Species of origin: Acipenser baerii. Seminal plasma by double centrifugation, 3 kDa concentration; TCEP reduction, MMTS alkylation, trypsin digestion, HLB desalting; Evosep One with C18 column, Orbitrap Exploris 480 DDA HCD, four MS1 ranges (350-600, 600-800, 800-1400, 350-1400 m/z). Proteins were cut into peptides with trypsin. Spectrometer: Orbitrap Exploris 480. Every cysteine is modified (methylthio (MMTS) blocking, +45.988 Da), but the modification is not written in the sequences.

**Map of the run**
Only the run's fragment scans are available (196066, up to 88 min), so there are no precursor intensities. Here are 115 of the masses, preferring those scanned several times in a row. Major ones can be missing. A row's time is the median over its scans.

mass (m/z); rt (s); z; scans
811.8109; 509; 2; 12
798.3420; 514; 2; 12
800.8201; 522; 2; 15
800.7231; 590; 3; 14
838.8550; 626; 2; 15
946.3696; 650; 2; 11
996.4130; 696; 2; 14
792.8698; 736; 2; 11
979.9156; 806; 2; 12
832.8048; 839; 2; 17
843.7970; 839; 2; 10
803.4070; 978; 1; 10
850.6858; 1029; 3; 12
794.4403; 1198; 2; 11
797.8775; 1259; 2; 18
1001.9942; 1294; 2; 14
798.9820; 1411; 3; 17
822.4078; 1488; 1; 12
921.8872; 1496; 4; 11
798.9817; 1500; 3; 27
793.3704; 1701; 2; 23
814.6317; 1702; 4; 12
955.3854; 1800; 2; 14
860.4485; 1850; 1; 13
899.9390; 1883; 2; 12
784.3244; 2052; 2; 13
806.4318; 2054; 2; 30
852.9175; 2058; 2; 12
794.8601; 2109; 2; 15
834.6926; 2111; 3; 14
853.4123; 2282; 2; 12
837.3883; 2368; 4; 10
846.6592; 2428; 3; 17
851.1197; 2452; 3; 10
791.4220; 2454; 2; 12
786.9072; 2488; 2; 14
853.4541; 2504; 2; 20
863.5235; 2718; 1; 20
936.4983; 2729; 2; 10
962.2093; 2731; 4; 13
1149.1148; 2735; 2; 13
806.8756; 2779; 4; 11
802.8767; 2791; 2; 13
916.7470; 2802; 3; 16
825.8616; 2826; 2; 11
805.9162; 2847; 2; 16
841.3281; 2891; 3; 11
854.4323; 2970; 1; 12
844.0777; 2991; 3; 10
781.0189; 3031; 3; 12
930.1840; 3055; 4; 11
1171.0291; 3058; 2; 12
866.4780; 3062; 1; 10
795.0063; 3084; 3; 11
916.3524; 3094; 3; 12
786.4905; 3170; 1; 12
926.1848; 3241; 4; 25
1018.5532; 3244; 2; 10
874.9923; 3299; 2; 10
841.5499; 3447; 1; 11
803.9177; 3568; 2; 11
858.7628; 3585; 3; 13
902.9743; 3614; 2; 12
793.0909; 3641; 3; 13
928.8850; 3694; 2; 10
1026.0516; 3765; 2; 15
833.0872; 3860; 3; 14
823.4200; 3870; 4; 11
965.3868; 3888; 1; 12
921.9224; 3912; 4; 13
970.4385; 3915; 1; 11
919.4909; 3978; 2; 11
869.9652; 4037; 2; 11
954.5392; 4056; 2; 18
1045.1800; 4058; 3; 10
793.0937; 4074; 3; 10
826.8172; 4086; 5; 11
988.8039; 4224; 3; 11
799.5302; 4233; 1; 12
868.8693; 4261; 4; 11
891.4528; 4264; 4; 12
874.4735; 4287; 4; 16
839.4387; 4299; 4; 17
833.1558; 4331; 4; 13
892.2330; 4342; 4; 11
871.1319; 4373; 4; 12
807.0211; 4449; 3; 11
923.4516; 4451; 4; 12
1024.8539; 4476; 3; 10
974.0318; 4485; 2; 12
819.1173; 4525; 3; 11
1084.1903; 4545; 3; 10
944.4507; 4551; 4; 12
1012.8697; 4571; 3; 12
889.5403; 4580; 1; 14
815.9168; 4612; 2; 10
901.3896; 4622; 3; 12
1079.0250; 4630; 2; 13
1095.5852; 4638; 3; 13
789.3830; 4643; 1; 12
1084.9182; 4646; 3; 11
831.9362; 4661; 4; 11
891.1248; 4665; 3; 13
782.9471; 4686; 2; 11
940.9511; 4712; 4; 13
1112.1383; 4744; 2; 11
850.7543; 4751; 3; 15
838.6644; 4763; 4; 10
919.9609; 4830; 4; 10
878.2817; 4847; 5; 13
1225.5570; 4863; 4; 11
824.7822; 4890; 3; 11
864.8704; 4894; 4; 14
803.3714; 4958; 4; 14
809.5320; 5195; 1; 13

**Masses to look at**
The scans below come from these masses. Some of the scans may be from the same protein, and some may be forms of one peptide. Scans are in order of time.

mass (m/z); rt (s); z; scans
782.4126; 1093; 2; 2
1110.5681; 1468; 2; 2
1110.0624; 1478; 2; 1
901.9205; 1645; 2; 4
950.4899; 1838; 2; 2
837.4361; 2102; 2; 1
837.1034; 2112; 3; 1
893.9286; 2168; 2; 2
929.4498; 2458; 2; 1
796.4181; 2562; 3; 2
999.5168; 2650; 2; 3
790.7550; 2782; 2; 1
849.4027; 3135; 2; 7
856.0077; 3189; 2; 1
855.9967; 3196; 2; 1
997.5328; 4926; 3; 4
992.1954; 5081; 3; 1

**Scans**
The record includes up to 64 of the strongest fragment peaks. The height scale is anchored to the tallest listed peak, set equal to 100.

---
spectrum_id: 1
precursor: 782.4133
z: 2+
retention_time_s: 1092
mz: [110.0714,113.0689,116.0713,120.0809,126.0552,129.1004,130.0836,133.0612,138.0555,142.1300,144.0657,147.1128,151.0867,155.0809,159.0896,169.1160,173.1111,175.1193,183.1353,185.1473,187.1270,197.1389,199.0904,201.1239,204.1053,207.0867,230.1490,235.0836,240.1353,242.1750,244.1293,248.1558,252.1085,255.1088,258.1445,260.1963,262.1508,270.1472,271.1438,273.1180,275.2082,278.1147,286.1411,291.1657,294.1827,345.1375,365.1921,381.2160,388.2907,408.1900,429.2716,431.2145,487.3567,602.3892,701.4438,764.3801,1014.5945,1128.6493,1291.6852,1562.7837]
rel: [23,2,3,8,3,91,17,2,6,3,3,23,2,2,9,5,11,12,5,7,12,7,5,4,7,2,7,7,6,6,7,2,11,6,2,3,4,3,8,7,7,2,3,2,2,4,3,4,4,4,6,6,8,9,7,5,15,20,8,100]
Candidate: GTNYNNQAVDVLKK 0.99
Matched peaks: {"y1+": 147.1128, "y2+": 275.2082, "y3+": 388.2907, "y4+": 487.3567, "y5+": 602.3892, "y6+": 701.4438, "y9+": 1014.5945, "y10+": 1128.6493, "y11+": 1291.6852, "b3+": 273.1180, "y1-H2O+": 129.1004, "b3-H2O+": 255.1088, "AVD internal": 286.1411}

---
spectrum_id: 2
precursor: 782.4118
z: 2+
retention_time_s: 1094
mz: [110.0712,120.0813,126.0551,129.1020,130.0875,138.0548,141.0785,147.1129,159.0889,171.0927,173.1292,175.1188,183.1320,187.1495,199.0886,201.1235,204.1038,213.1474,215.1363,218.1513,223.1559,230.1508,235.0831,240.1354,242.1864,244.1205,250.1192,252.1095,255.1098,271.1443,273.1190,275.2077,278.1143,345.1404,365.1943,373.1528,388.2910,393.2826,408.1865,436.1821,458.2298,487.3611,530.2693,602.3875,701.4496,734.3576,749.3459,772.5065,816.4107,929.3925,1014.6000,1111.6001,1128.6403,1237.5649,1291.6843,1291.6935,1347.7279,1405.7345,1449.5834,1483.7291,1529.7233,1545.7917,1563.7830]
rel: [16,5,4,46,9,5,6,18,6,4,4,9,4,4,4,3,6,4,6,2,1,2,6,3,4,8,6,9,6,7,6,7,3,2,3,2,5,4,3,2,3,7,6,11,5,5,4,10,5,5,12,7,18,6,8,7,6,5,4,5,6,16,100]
The same precursor as scan 1 and at about the same time. The peaks in common include that scan's y2+, y3+, y4+, y5+, y6+, y9+, y10+ and y11+.
Candidate: GTNYNNQAVDVLKK 0.99
Matched peaks: {"y1+": 147.1129, "y2+": 275.2077, "y3+": 388.2910, "y4+": 487.3611, "y5+": 602.3875, "y6+": 701.4496, "y9+": 1014.6000, "y10+": 1128.6403, "y11+": 1291.6935, "y12+": 1405.7345, "b3+": 273.1190, "b4+": 436.1821, "y1-H2O+": 129.1020, "y1-NH3+": 130.0875, "y10-NH3+": 1111.6001, "b3-H2O+": 255.1098, "a4+": 408.1865}

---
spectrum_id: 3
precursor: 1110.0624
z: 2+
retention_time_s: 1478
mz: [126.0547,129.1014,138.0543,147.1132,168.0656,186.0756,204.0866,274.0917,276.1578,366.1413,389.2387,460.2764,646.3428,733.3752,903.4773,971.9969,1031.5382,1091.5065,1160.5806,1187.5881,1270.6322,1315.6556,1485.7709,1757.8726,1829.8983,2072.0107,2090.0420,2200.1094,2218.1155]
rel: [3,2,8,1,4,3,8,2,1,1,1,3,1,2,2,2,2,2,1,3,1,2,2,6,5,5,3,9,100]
Candidate: TTEEARKELEGAGLSGEALEK with an M+1 precursor 0.90
Matched peaks: {"y1+": 147.1132, "y2+": 276.1578, "y3+": 389.2387, "y4+": 460.2764, "y6+": 646.3428, "y7+": 733.3752, "y9+": 903.4773, "y11+": 1031.5382, "y12+": 1160.5806, "b10+": 1187.5881, "b12+": 1315.6556, "b14+": 1485.7709, "b18+": 1829.8983, "b19++": 971.9969, "b20+": 2072.0107, "y1-H2O+": 129.1014, "p+": 2218.1155}

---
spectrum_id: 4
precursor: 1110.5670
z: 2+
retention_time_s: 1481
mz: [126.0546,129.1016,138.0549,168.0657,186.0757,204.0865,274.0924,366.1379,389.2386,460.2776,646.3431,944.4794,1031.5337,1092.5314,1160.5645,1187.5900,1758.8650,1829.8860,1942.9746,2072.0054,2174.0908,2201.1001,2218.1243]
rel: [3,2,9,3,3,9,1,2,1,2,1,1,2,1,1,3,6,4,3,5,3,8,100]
Candidate: TTEEARKELEGAGLSGEALEK with an M+2 precursor 0.90
Matched peaks: {"y3+": 389.2386, "y4+": 460.2776, "y6+": 646.3431, "y11+": 1031.5337, "y12+": 1160.5645, "b10+": 1187.5900, "b17+": 1758.8650, "b18+": 1829.8860, "b19+": 1942.9746, "b20+": 2072.0054, "y1-H2O+": 129.1016, "p+": 2218.1243}

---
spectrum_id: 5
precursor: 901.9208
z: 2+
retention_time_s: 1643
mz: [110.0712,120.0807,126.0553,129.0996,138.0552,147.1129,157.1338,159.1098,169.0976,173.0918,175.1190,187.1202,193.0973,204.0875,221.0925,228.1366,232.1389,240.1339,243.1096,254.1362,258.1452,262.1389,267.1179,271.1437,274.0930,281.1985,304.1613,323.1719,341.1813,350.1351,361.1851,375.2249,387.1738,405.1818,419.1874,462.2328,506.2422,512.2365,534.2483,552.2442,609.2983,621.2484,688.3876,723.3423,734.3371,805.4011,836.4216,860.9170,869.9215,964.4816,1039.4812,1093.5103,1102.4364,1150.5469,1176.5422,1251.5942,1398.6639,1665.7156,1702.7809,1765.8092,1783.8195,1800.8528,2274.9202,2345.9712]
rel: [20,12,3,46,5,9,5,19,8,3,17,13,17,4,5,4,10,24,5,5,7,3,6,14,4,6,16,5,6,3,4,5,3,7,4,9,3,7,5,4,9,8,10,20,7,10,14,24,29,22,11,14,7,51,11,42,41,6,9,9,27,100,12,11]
Candidate: EKM[Oxidation]FTGEQINFTEGR 0.99
Matched peaks: {"y1+": 175.1190, "y2+": 232.1389, "y3+": 361.1851, "y4+": 462.2328, "y5+": 609.2983, "y6+": 723.3423, "y7+": 836.4216, "y8+": 964.4816, "y9+": 1093.5103, "y10+": 1150.5469, "y11+": 1251.5942, "y12+": 1398.6639, "b2+": 258.1452, "b3+": 405.1818, "b4+": 552.2442, "b2-H2O+": 240.1339, "b3-CH4SO+": 341.1813, "b3-H2O+": 387.1738, "b10-H2O+": 1176.5422, "p-CH4SO++": 869.9215, "Imm-F": 120.0807}

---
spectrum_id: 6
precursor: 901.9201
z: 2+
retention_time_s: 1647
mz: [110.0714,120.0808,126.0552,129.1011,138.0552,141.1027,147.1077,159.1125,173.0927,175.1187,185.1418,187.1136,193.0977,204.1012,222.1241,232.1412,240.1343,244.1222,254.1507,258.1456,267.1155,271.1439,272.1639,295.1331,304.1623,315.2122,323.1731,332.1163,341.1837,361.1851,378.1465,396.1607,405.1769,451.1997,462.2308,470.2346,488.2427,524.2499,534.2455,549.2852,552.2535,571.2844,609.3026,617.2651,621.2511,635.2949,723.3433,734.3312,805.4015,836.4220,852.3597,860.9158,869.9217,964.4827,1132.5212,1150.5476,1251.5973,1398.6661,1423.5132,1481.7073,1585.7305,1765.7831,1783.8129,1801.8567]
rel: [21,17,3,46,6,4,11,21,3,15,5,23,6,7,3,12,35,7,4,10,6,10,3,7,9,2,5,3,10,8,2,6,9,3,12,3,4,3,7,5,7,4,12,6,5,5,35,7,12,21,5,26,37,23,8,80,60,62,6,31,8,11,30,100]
The same precursor as scan 5 and at about the same time. The peaks in common include that scan's y4+, y5+, y6+, y7+, y8+, y10+, y11+ and y12+.
Candidate: EKM[Oxidation]FTGEQINFTEGR 0.99
Matched peaks: {"y1+": 175.1187, "y2+": 232.1412, "y3+": 361.1851, "y4+": 462.2308, "y5+": 609.3026, "y6+": 723.3433, "y7+": 836.4220, "y8+": 964.4827, "y10+": 1150.5476, "y11+": 1251.5973, "y12+": 1398.6661, "b2+": 258.1456, "b3+": 405.1769, "b4+": 552.2535, "y10-H2O+": 1132.5212, "y13-CH4SO+": 1481.7073, "b2-H2O+": 240.1343, "b3-CH4SO+": 341.1837, "b4-H2O+": 534.2455, "b5-H2O+": 635.2949, "p-CH4SO++": 869.9217, "M[Oxidation]FT-H2O internal": 378.1465, "M[Oxidation]FT internal": 396.1607, "Imm-F": 120.0808}

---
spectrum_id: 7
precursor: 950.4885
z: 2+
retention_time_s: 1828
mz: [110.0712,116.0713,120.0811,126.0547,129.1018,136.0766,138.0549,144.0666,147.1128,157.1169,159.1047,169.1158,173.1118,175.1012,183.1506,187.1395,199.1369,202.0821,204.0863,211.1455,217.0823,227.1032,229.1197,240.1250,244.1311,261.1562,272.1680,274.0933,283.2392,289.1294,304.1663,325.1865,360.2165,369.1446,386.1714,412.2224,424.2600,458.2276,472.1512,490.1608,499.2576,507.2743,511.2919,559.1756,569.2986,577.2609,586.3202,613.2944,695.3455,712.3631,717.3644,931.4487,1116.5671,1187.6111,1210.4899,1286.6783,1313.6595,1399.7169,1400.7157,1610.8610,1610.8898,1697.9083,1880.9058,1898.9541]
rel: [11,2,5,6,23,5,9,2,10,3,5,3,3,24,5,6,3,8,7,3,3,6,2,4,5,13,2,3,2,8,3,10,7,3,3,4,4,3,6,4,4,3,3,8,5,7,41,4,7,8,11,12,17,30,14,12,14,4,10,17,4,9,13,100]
Candidate: SNSPINVAGKDVMPEVNK with an M+1 precursor 0.99
Matched peaks: {"y1+": 147.1128, "y2+": 261.1562, "y5+": 586.3202, "y6+": 717.3644, "y8+": 931.4487, "y10+": 1116.5671, "y11+": 1187.6111, "y12+": 1286.6783, "y13+": 1400.7157, "y15+": 1610.8610, "y16+": 1697.9083, "b2+": 202.0821, "b4+": 386.1714, "b5+": 499.2576, "b6+": 613.2944, "b7+": 712.3631, "b13+": 1313.6595, "y1-H2O+": 129.1018, "y2-NH3+": 244.1311, "y5-NH3+": 569.2986, "b4-NH3+": 369.1446, "p+": 1898.9541, "PI-CO internal": 183.1506, "PI internal": 211.1455, "PE internal": 227.1032, "EV internal": 229.1197, "PIN internal": 325.1865, "NSPI internal": 412.2224}

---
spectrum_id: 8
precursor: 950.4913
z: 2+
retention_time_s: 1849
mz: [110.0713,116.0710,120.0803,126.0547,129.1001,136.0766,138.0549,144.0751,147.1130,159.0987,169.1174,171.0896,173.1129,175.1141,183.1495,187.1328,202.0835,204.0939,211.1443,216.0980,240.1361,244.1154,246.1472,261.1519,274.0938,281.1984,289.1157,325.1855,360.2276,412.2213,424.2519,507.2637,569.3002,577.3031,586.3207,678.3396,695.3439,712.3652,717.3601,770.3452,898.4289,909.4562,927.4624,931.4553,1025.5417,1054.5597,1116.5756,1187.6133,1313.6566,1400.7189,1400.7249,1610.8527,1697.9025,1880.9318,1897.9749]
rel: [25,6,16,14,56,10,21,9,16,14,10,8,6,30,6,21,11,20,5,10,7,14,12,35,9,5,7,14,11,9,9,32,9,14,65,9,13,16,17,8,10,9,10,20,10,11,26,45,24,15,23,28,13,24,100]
Candidate: SNSPINVAGKDVMPEVNK with an M+1 precursor 0.99
Matched peaks: {"y1+": 147.1130, "y2+": 261.1519, "y3+": 360.2276, "y5+": 586.3207, "y6+": 717.3601, "y8+": 931.4553, "y10+": 1116.5756, "y11+": 1187.6133, "y13+": 1400.7189, "y15+": 1610.8527, "y16+": 1697.9025, "b2+": 202.0835, "b3+": 289.1157, "b7+": 712.3652, "b13+": 1313.6566, "y5-NH3+": 569.3002, "b7-NH3+": 695.3439, "PIN internal": 325.1855, "NSPI internal": 412.2213}

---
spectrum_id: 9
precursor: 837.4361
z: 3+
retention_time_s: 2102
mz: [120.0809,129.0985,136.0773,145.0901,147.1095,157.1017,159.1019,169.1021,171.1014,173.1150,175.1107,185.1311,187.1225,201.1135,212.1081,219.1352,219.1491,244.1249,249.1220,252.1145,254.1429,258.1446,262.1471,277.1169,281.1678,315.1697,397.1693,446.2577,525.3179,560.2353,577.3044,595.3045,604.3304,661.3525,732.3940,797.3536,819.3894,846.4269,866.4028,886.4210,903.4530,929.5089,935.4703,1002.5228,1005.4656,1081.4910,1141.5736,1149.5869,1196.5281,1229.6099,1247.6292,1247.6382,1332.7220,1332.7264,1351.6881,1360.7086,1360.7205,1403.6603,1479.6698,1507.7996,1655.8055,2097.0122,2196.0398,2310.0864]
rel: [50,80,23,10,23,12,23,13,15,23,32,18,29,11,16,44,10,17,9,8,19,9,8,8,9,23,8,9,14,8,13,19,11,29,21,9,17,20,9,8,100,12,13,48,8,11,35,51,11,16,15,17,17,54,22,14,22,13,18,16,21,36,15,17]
Candidate: ASRPLKFESSSGIFVGNAGGTGLEK with an M+1 precursor 0.90
Matched peaks: {"y4+": 446.2577, "y6+": 604.3304, "y7+": 661.3525, "y8+": 732.3940, "y9+": 846.4269, "y10+": 903.4530, "y11+": 1002.5228, "y12+": 1149.5869, "b5+": 525.3179, "b8+": 929.5089, "b12+": 1247.6382, "b13+": 1360.7205, "b14+": 1507.7996, "y2-H2O+": 258.1446, "y10-NH3+": 886.4210, "b12-H2O+": 1229.6099, "a13+": 1332.7264, "Imm-F": 120.0809}

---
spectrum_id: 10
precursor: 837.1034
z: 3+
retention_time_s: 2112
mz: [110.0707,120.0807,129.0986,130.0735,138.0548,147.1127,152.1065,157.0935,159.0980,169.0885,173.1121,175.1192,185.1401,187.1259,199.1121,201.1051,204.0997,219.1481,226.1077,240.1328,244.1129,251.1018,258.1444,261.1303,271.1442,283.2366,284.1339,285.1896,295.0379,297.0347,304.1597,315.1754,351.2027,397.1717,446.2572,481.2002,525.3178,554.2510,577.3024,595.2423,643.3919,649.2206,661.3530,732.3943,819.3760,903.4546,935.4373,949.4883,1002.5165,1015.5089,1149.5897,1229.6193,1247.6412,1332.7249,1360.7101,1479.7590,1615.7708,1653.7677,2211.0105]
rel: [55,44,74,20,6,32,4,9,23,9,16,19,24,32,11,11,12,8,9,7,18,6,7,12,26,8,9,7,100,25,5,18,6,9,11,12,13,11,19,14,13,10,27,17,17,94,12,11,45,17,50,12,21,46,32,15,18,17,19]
Candidate: ASRPLKFESSSGIFVGNAGGTGLEK 0.90
Matched peaks: {"y1+": 147.1127, "y4+": 446.2572, "y7+": 661.3530, "y8+": 732.3943, "y10+": 903.4546, "y11+": 1002.5165, "y12+": 1149.5897, "b3+": 315.1754, "b5+": 525.3178, "b12+": 1247.6412, "b13+": 1360.7101, "y2-H2O+": 258.1444, "b12-H2O+": 1229.6193, "a13+": 1332.7249, "Imm-F": 120.0807}

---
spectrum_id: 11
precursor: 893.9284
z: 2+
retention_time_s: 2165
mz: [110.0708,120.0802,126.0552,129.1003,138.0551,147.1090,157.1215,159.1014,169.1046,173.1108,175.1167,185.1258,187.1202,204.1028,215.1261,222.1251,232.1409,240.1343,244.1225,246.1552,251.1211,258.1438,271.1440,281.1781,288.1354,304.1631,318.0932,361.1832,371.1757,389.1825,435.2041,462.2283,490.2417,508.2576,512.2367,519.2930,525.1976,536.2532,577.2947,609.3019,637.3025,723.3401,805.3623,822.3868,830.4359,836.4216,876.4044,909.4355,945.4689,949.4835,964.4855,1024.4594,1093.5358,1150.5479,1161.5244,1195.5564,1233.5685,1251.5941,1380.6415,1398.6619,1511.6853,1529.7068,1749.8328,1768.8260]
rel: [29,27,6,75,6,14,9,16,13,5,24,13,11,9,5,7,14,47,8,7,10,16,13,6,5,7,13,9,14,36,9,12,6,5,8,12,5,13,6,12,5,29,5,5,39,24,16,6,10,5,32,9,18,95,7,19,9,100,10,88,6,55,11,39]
Relative to scan 6, the neutral mass is about 15.98 Da lighter. Shared peaks include scan 6's y4+, y5+, y6+, y7+, y8+, y10+, y11+ and y12+.
Candidate: EKMFTGEQINFTEGR 0.99
Matched peaks: {"y1+": 175.1167, "y2+": 232.1409, "y3+": 361.1832, "y4+": 462.2283, "y5+": 609.3019, "y6+": 723.3401, "y7+": 836.4216, "y8+": 964.4855, "y9+": 1093.5358, "y10+": 1150.5479, "y11+": 1251.5941, "y12+": 1398.6619, "y13+": 1529.7068, "b2+": 258.1438, "b3+": 389.1825, "b4+": 536.2532, "b5+": 637.3025, "y11-H2O+": 1233.5685, "y12-H2O+": 1380.6415, "y13-H2O+": 1511.6853, "b2-H2O+": 240.1343, "b3-H2O+": 371.1757, "b7-H2O+": 805.3623, "b10-NH3+": 1161.5244, "a4+": 508.2576, "Imm-F": 120.0802}
Looks chimeric with: SDDFQYSDPVDGSISR (2+, m/z 894.39): b3+ 318.0932, y8+ 830.4359, y9+ 945.4689, y11+ 1195.5564

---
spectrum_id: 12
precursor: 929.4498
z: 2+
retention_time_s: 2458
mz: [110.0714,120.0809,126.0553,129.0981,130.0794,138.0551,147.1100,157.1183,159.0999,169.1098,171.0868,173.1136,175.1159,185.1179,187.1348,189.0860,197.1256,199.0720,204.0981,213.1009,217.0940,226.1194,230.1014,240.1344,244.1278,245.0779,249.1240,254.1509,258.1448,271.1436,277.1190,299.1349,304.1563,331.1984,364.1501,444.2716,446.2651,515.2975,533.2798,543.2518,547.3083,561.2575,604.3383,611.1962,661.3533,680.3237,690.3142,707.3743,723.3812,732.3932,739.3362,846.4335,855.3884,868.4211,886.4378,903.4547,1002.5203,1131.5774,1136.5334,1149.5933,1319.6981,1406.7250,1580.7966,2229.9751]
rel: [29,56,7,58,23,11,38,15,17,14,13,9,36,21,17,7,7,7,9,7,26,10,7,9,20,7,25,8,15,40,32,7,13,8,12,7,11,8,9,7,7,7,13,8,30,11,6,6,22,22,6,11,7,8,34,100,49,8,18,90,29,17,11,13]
Candidate: FESSSGIFVGNAGGTGLEK with an M+1 precursor 0.99
Matched peaks: {"y1+": 147.1100, "y4+": 446.2651, "y5+": 547.3083, "y6+": 604.3383, "y7+": 661.3533, "y8+": 732.3932, "y9+": 846.4335, "y10+": 903.4547, "y11+": 1002.5203, "y12+": 1149.5933, "y14+": 1319.6981, "y15+": 1406.7250, "y17+": 1580.7966, "b2+": 277.1190, "b3+": 364.1501, "b8+": 855.3884, "y2-H2O+": 258.1448, "y10-NH3+": 886.4378, "y12-H2O+": 1131.5774, "b7-H2O+": 690.3142, "a2+": 249.1240, "Imm-F": 120.0809}

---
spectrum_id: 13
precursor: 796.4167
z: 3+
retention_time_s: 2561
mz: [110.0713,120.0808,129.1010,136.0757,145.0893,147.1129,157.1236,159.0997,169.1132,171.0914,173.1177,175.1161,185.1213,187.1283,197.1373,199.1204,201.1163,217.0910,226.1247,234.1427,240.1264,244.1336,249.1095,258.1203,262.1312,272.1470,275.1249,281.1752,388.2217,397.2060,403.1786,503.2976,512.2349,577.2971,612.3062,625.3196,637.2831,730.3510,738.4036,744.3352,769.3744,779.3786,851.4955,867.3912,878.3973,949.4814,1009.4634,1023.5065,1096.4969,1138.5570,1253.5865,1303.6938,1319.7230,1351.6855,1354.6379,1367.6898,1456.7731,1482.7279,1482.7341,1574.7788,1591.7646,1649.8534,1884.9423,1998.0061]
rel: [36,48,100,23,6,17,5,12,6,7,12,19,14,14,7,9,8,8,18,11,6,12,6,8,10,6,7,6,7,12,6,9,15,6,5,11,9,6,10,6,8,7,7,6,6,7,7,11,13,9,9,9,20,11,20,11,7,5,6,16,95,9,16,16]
Candidate: FNKLSTTLKTDDGDILIDYSK 0.99
Matched peaks: {"y1+": 147.1129, "y2+": 234.1427, "y3+": 397.2060, "y4+": 512.2349, "y5+": 625.3196, "y6+": 738.4036, "y7+": 851.4955, "y10+": 1138.5570, "y11+": 1253.5865, "y12+": 1354.6379, "y13+": 1482.7341, "y17+": 1884.9423, "b4+": 503.2976, "y1-H2O+": 129.1010, "y8-NH3+": 949.4814, "Imm-F": 120.0808, "Imm-Y": 136.0757}

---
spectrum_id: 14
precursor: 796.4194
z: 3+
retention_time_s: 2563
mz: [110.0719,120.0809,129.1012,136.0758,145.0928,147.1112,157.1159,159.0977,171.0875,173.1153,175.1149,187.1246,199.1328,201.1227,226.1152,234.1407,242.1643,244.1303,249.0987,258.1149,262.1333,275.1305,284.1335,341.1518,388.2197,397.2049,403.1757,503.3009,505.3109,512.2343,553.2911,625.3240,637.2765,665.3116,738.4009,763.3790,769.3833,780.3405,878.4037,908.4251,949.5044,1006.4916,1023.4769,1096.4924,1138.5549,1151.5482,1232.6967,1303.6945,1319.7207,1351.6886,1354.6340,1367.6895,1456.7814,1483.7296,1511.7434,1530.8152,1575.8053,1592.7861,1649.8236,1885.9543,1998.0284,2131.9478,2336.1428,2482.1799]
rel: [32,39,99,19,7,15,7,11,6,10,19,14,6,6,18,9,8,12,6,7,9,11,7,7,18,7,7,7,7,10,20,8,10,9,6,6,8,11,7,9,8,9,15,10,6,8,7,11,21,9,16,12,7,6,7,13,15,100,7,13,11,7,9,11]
The same precursor as scan 13 and at about the same time. The peaks in common include scan 13's y1+, y2+, y3+, y4+, y5+, y6+, y10+ and y12+.
Candidate: FNKLSTTLKTDDGDILIDYSK 0.99
Matched peaks: {"y1+": 147.1112, "y2+": 234.1407, "y3+": 397.2049, "y4+": 512.2343, "y5+": 625.3240, "y6+": 738.4009, "y10+": 1138.5549, "y12+": 1354.6340, "y18+": 1998.0284, "b4+": 503.3009, "b15+": 1649.8236, "y1-H2O+": 129.1012, "y8-NH3+": 949.5044, "y9-NH3+": 1006.4916, "Imm-F": 120.0809, "Imm-Y": 136.0758}

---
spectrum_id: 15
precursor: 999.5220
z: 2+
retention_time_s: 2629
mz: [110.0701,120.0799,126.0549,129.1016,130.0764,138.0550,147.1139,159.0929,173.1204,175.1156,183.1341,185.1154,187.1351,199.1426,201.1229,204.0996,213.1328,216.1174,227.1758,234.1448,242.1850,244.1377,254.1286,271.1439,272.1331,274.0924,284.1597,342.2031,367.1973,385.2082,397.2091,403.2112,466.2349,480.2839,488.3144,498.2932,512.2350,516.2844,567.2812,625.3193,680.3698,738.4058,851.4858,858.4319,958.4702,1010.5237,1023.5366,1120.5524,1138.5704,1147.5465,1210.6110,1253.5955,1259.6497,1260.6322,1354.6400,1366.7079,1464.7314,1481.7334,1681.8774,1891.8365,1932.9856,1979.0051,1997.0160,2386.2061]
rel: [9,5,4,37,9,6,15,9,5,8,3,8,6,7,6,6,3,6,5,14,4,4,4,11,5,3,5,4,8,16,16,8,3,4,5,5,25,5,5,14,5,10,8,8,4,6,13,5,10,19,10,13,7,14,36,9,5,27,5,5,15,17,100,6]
Against scan 13, this peptide measures about 389.20 Da lighter. Shared peaks include scan 13's y3+, y4+, y5+, y6+, y7+, y10+, y11+ and y12+.
Candidate: LSTTLKTDDGDILIDYSK 0.99
Matched peaks: {"y1+": 147.1139, "y2+": 234.1448, "y3+": 397.2091, "y4+": 512.2350, "y5+": 625.3193, "y6+": 738.4058, "y7+": 851.4858, "y9+": 1023.5366, "y10+": 1138.5704, "y11+": 1253.5955, "y12+": 1354.6400, "b2+": 201.1229, "b11+": 1147.5465, "b12+": 1260.6322, "y1-H2O+": 129.1016, "y10-H2O+": 1120.5524, "y13-H2O+": 1464.7314, "b3-H2O+": 284.1597, "b4-H2O+": 385.2082, "b5-H2O+": 498.2932, "b9-NH3+": 958.4702, "DIL internal": 342.2031}

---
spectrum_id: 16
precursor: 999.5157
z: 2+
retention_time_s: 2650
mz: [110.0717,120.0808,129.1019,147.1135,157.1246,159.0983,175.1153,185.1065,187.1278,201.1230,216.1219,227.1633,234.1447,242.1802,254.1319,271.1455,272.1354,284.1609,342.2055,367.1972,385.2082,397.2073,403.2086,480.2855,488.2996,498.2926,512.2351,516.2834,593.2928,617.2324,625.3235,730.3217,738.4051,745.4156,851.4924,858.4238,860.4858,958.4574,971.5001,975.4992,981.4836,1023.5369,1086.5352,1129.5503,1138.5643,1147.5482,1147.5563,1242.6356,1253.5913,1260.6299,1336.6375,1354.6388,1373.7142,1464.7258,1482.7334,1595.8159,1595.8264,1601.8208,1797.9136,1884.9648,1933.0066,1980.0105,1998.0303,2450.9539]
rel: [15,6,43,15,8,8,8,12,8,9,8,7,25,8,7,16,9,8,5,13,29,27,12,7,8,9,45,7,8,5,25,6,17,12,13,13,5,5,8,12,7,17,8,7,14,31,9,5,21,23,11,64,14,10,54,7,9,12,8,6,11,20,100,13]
The same precursor as scan 15 and at about the same time. The peaks in common include scan 15's y4+, y5+, y6+, y7+, y9+, y10+, y11+ and y12+.
Candidate: LSTTLKTDDGDILIDYSK 0.99
Matched peaks: {"y1+": 147.1135, "y2+": 234.1447, "y3+": 397.2073, "y4+": 512.2351, "y5+": 625.3235, "y6+": 738.4051, "y7+": 851.4924, "y9+": 1023.5369, "y10+": 1138.5643, "y11+": 1253.5913, "y12+": 1354.6388, "y13+": 1482.7334, "y14+": 1595.8159, "y16+": 1797.9136, "b2+": 201.1230, "b9+": 975.4992, "b11+": 1147.5482, "b12+": 1260.6299, "b13+": 1373.7142, "b15+": 1601.8208, "y1-H2O+": 129.1019, "y12-H2O+": 1336.6375, "y13-H2O+": 1464.7258, "b3-H2O+": 284.1609, "b4-H2O+": 385.2082, "b5-H2O+": 498.2926, "p+": 1998.0303, "DIL internal": 342.2055}

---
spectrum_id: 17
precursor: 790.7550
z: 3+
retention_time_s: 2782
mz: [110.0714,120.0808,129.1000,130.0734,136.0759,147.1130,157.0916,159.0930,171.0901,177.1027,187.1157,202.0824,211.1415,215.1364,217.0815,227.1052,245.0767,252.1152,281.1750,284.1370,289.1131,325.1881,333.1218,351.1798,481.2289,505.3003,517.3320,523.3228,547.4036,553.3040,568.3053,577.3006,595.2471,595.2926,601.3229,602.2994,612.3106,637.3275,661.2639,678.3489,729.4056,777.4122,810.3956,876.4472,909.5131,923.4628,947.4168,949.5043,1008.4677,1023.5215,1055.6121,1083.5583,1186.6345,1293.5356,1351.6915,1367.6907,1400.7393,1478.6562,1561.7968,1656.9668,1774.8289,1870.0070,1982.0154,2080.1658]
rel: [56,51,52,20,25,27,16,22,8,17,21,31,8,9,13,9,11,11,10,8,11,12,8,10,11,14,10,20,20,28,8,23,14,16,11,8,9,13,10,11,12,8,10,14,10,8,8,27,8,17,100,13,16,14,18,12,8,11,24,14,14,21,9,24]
Candidate: SNSPINVAGKDVMPEVNKVLEK with an M+2 precursor 0.70; else SNSPIN[Deamidated]VAGKDVMPEVNKVLEK with an M+1 precursor 0.15; else anything else 0.15
Matched peaks (first sequence): {"y1+": 147.1130, "y9+": 1055.6121, "y10+": 1186.6345, "y12+": 1400.7393, "y17+": 1870.0070, "y19+": 2080.1658, "b2+": 202.0824, "b3+": 289.1131, "b11+": 1083.5583, "b6-H2O+": 595.2926, "PIN internal": 325.1881, "PEVNK internal": 568.3053}

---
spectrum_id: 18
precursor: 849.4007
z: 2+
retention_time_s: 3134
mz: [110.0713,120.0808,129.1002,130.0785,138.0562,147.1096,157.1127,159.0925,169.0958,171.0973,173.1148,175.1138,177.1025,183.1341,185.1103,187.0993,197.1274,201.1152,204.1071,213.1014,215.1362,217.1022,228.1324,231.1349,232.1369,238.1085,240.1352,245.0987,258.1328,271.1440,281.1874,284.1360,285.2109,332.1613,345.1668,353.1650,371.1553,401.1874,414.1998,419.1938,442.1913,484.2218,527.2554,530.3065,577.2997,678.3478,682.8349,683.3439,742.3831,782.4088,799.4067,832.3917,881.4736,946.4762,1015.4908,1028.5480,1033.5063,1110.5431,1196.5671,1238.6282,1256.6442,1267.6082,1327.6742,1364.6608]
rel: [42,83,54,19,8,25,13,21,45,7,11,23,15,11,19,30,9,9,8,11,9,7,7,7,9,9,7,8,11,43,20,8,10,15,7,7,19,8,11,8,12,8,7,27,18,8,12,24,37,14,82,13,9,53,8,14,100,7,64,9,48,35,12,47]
Candidate: EGFPAYSFGPDANIGR 0.99
Matched peaks: {"y5+": 530.3065, "y7+": 742.3831, "y8+": 799.4067, "y9+": 946.4762, "y10+": 1033.5063, "y11+": 1196.5671, "y12+": 1267.6082, "y13+": 1364.6608, "y13++": 682.8349, "y10-H2O+": 1015.4908, "b5-H2O+": 484.2218, "PA internal": 169.0958, "NI internal": 228.1324, "PAY internal": 332.1613, "DANI internal": 414.1998, "PAYS internal": 419.1938, "Imm-F": 120.0808}

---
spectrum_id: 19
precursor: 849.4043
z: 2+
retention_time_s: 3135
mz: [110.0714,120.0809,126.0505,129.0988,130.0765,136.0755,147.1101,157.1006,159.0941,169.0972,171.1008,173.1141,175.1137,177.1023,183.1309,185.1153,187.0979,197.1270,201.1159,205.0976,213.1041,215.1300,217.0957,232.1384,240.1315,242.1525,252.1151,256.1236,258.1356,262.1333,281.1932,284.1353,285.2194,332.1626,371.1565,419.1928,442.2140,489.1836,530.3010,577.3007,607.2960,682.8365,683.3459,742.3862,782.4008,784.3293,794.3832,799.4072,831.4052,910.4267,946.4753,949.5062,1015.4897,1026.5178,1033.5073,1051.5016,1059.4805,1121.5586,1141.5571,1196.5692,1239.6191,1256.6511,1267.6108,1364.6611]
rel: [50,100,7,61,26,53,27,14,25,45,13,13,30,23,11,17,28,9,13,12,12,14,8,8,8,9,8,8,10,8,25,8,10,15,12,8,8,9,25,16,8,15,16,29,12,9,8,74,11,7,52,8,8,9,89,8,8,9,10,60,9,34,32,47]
Same precursor as scan 18 and at about the same time. The peaks in common include that scan's y7+, y8+, y9+, y10+, y11+, y12+, y13+ and y13++.
Candidate: EGFPAYSFGPDANIGR 0.99
Matched peaks: {"y2+": 232.1384, "y5+": 530.3010, "y7+": 742.3862, "y8+": 799.4072, "y9+": 946.4753, "y10+": 1033.5073, "y11+": 1196.5692, "y12+": 1267.6108, "y13+": 1364.6611, "y13++": 682.8365, "y10-H2O+": 1015.4897, "PA internal": 169.0972, "GF-CO internal": 177.1023, "GF internal": 205.0976, "PAY internal": 332.1626, "PAYS internal": 419.1928, "Imm-F": 120.0809, "Imm-Y": 136.0755}

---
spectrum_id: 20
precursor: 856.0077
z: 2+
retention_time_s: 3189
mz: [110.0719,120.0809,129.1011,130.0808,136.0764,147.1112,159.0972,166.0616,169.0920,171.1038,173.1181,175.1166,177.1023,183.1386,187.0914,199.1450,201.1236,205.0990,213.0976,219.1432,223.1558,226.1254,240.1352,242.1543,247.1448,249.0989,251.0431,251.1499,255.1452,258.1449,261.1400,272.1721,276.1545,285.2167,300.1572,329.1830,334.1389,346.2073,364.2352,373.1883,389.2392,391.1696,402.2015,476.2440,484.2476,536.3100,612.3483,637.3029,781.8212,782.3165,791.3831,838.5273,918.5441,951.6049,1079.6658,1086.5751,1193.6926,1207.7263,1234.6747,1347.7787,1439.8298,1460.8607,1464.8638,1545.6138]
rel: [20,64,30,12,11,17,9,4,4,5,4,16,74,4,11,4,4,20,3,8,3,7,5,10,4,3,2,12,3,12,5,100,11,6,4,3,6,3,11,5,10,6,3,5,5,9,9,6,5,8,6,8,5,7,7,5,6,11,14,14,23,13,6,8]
Candidate: FVGSIQQLLIKPDPR 0.90
Matched peaks: {"y1+": 175.1166, "y2+": 272.1721, "y4+": 484.2476, "y5+": 612.3483, "y7+": 838.5273, "y8+": 951.6049, "y9+": 1079.6658, "y10+": 1207.7263, "y13+": 1464.8638, "b2+": 247.1448, "b13+": 1439.8298, "y2-NH3+": 255.1452, "b4-H2O+": 373.1883, "GSI-H2O internal": 240.1352, "GSI internal": 258.1449, "SIQ internal": 329.1830, "Imm-F": 120.0809}

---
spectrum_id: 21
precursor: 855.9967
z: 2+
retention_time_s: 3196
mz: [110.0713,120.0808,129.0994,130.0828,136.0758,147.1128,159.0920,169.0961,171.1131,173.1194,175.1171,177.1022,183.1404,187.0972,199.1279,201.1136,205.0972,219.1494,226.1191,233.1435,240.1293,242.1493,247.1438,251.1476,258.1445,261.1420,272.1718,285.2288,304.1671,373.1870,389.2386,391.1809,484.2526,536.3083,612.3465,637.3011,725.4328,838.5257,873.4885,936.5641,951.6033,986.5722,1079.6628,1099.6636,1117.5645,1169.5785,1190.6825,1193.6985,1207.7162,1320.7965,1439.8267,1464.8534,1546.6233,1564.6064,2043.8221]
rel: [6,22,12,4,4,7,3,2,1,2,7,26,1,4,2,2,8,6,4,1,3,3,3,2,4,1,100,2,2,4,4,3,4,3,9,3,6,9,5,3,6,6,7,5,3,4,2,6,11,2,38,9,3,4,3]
The same precursor as scan 20 and at about the same time. The peaks in common include that scan's y2+, y4+, y5+, y7+, y8+, y9+, y10+ and y13+.
Candidate: FVGSIQQLLIKPDPR 0.99
Matched peaks: {"y1+": 175.1171, "y2+": 272.1718, "y4+": 484.2526, "y5+": 612.3465, "y6+": 725.4328, "y7+": 838.5257, "y8+": 951.6033, "y9+": 1079.6628, "y10+": 1207.7162, "y11+": 1320.7965, "y13+": 1464.8534, "b2+": 247.1438, "b3+": 304.1671, "b8+": 873.4885, "b9+": 986.5722, "b10+": 1099.6636, "b13+": 1439.8267, "y10-NH3+": 1190.6825, "b4-H2O+": 373.1870, "a2+": 219.1494, "IQ internal": 242.1493, "GSI internal": 258.1445, "Imm-F": 120.0808}

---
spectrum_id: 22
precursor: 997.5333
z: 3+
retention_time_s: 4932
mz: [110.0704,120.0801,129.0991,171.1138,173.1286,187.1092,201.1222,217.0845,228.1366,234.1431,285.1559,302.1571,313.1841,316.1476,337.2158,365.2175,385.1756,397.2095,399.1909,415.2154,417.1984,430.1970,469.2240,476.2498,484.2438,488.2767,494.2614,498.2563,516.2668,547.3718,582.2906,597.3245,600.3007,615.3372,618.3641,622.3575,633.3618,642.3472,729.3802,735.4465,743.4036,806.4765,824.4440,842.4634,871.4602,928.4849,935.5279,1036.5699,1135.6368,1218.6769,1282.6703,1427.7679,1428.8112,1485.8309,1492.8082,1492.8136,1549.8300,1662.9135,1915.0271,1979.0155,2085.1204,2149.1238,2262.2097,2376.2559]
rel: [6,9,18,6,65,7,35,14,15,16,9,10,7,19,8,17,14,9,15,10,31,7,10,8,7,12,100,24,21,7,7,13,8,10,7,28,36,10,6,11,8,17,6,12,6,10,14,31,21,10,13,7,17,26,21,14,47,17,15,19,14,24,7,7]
Candidate: SITDVVNIGIGGSDLGPLM[Oxidation]VTEALKPYSK 0.98
Matched peaks: {"y2+": 234.1431, "y3+": 397.2095, "y4+": 494.2614, "y5+": 622.3575, "y6+": 735.4465, "y7+": 806.4765, "y8+": 935.5279, "y9+": 1036.5699, "y10+": 1135.6368, "y11+": 1282.6703, "y13+": 1492.8082, "y14+": 1549.8300, "y15+": 1662.9135, "y19+": 1979.0155, "y21+": 2149.1238, "y22+": 2262.2097, "y23+": 2376.2559, "b2+": 201.1222, "b4+": 417.1984, "b5+": 516.2668, "b6+": 615.3372, "b7+": 729.3802, "b8+": 842.4634, "y4-H2O+": 476.2498, "y11-CH4SO+": 1218.6769, "y13-CH4SO+": 1428.8112, "y14-CH4SO+": 1485.8309, "y19-CH4SO+": 1915.0271, "y21-CH4SO+": 2085.1204, "b4-H2O+": 399.1909, "b5-H2O+": 498.2563, "b6-H2O+": 597.3245, "b8-H2O+": 824.4440, "a2+": 173.1286, "IG internal": 171.1138, "NI internal": 228.1366, "NIG internal": 285.1559}

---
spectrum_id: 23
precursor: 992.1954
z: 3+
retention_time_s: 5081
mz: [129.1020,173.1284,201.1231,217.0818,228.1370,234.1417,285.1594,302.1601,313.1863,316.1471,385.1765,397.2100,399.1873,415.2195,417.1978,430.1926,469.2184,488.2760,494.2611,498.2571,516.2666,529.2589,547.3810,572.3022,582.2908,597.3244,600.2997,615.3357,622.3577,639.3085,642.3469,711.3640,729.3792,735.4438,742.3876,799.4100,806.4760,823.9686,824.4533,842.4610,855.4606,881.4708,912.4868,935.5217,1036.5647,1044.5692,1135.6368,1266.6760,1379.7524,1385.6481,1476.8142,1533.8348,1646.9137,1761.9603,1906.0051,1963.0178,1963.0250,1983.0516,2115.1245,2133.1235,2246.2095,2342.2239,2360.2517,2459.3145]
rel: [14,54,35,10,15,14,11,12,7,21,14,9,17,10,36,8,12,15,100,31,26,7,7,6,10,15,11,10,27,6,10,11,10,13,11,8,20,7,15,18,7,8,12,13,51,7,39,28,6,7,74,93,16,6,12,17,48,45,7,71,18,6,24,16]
Relative to scan 22, the neutral mass is about 16.01 Da lighter. The peaks in common include that scan's y3+, y4+, y5+, y6+, y7+, y8+, y9+ and y10+. Moved by the same mass: that scan's y11+ to 1266.6760, y13+ to 1476.8142, y14+ to 1533.8348, y15+ to 1646.9137, y19+ to 1963.0178.
Candidate: SITDVVNIGIGGSDLGPLMVTEALKPYSK 0.99
Matched peaks: {"y2+": 234.1417, "y3+": 397.2100, "y4+": 494.2611, "y5+": 622.3577, "y6+": 735.4438, "y7+": 806.4760, "y8+": 935.5217, "y9+": 1036.5647, "y10+": 1135.6368, "y11+": 1266.6760, "y12+": 1379.7524, "y13+": 1476.8142, "y14+": 1533.8348, "y15+": 1646.9137, "y15++": 823.9686, "y16+": 1761.9603, "y16++": 881.4708, "y18+": 1906.0051, "y19+": 1963.0178, "y21+": 2133.1235, "y22+": 2246.2095, "y23+": 2360.2517, "y24+": 2459.3145, "b2+": 201.1231, "b4+": 417.1978, "b5+": 516.2666, "b6+": 615.3357, "b7+": 729.3792, "b8+": 842.4610, "y1-H2O+": 129.1020, "y21-H2O+": 2115.1245, "y23-H2O+": 2342.2239, "b4-H2O+": 399.1873, "b5-H2O+": 498.2571, "b6-H2O+": 597.3244, "b7-H2O+": 711.3640, "b8-H2O+": 824.4533, "a2+": 173.1284, "TD internal": 217.0818, "VVN internal": 313.1863, "TDVV internal": 415.2195}

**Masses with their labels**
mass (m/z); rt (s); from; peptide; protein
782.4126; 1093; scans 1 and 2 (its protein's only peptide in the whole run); GTNYNNQAVDVLKK; Bleomycin hydrolase (A0A444UZT1) (rests on one peptide)
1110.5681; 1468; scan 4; TTEEARKELEGAGLSGEALEK with an M+2 precursor; a variant or close relative of Pgi
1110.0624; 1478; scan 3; TTEEARKELEGAGLSGEALEK with an M+1 precursor; a variant or close relative of Pgi
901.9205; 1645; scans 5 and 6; EKM[Oxidation]FTGEQINFTEGR; Pgi
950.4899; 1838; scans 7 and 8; SNSPINVAGKDVMPEVNK with an M+1 precursor; Pgi
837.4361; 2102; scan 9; ASRPLKFESSSGIFVGNAGGTGLEK with an M+1 precursor; COL15A1
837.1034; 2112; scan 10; ASRPLKFESSSGIFVGNAGGTGLEK; COL15A1
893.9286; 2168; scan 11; EKMFTGEQINFTEGR; Pgi
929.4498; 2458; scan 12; FESSSGIFVGNAGGTGLEK with an M+1 precursor; COL15A1
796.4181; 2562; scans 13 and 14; FNKLSTTLKTDDGDILIDYSK; Pgi
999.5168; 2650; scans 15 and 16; LSTTLKTDDGDILIDYSK; Pgi
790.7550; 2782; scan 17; SNSPINVAGKDVMPEVNKVLEK with an M+2 precursor (uncertain); Pgi
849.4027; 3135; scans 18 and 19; EGFPAYSFGPDANIGR; COL15A1
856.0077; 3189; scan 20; FVGSIQQLLIKPDPR; COL15A1
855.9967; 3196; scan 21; FVGSIQQLLIKPDPR; COL15A1
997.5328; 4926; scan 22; SITDVVNIGIGGSDLGPLM[Oxidation]VTEALKPYSK; Pgi
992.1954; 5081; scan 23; SITDVVNIGIGGSDLGPLMVTEALKPYSK; Pgi

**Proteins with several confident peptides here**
- Scans 3, 4, 5, 6, 7, 8, 11, 13, 14, 15, 16, 17, 22 and 23: 7 peptides of Glucose-6-phosphate isomerase (Pgi, A8QXL4, Acipenser ruthenus) or of its close relatives.
- Scans 9, 10, 12, 18, 19, 20 and 21: 4 peptides of Collagen alpha-1(XV) chain-like isoform X1 (COL15A1, A0AAD8GG56, Acipenser oxyrinchus). These scans cover residues 127-142 and 255-294 of its 1367 residues.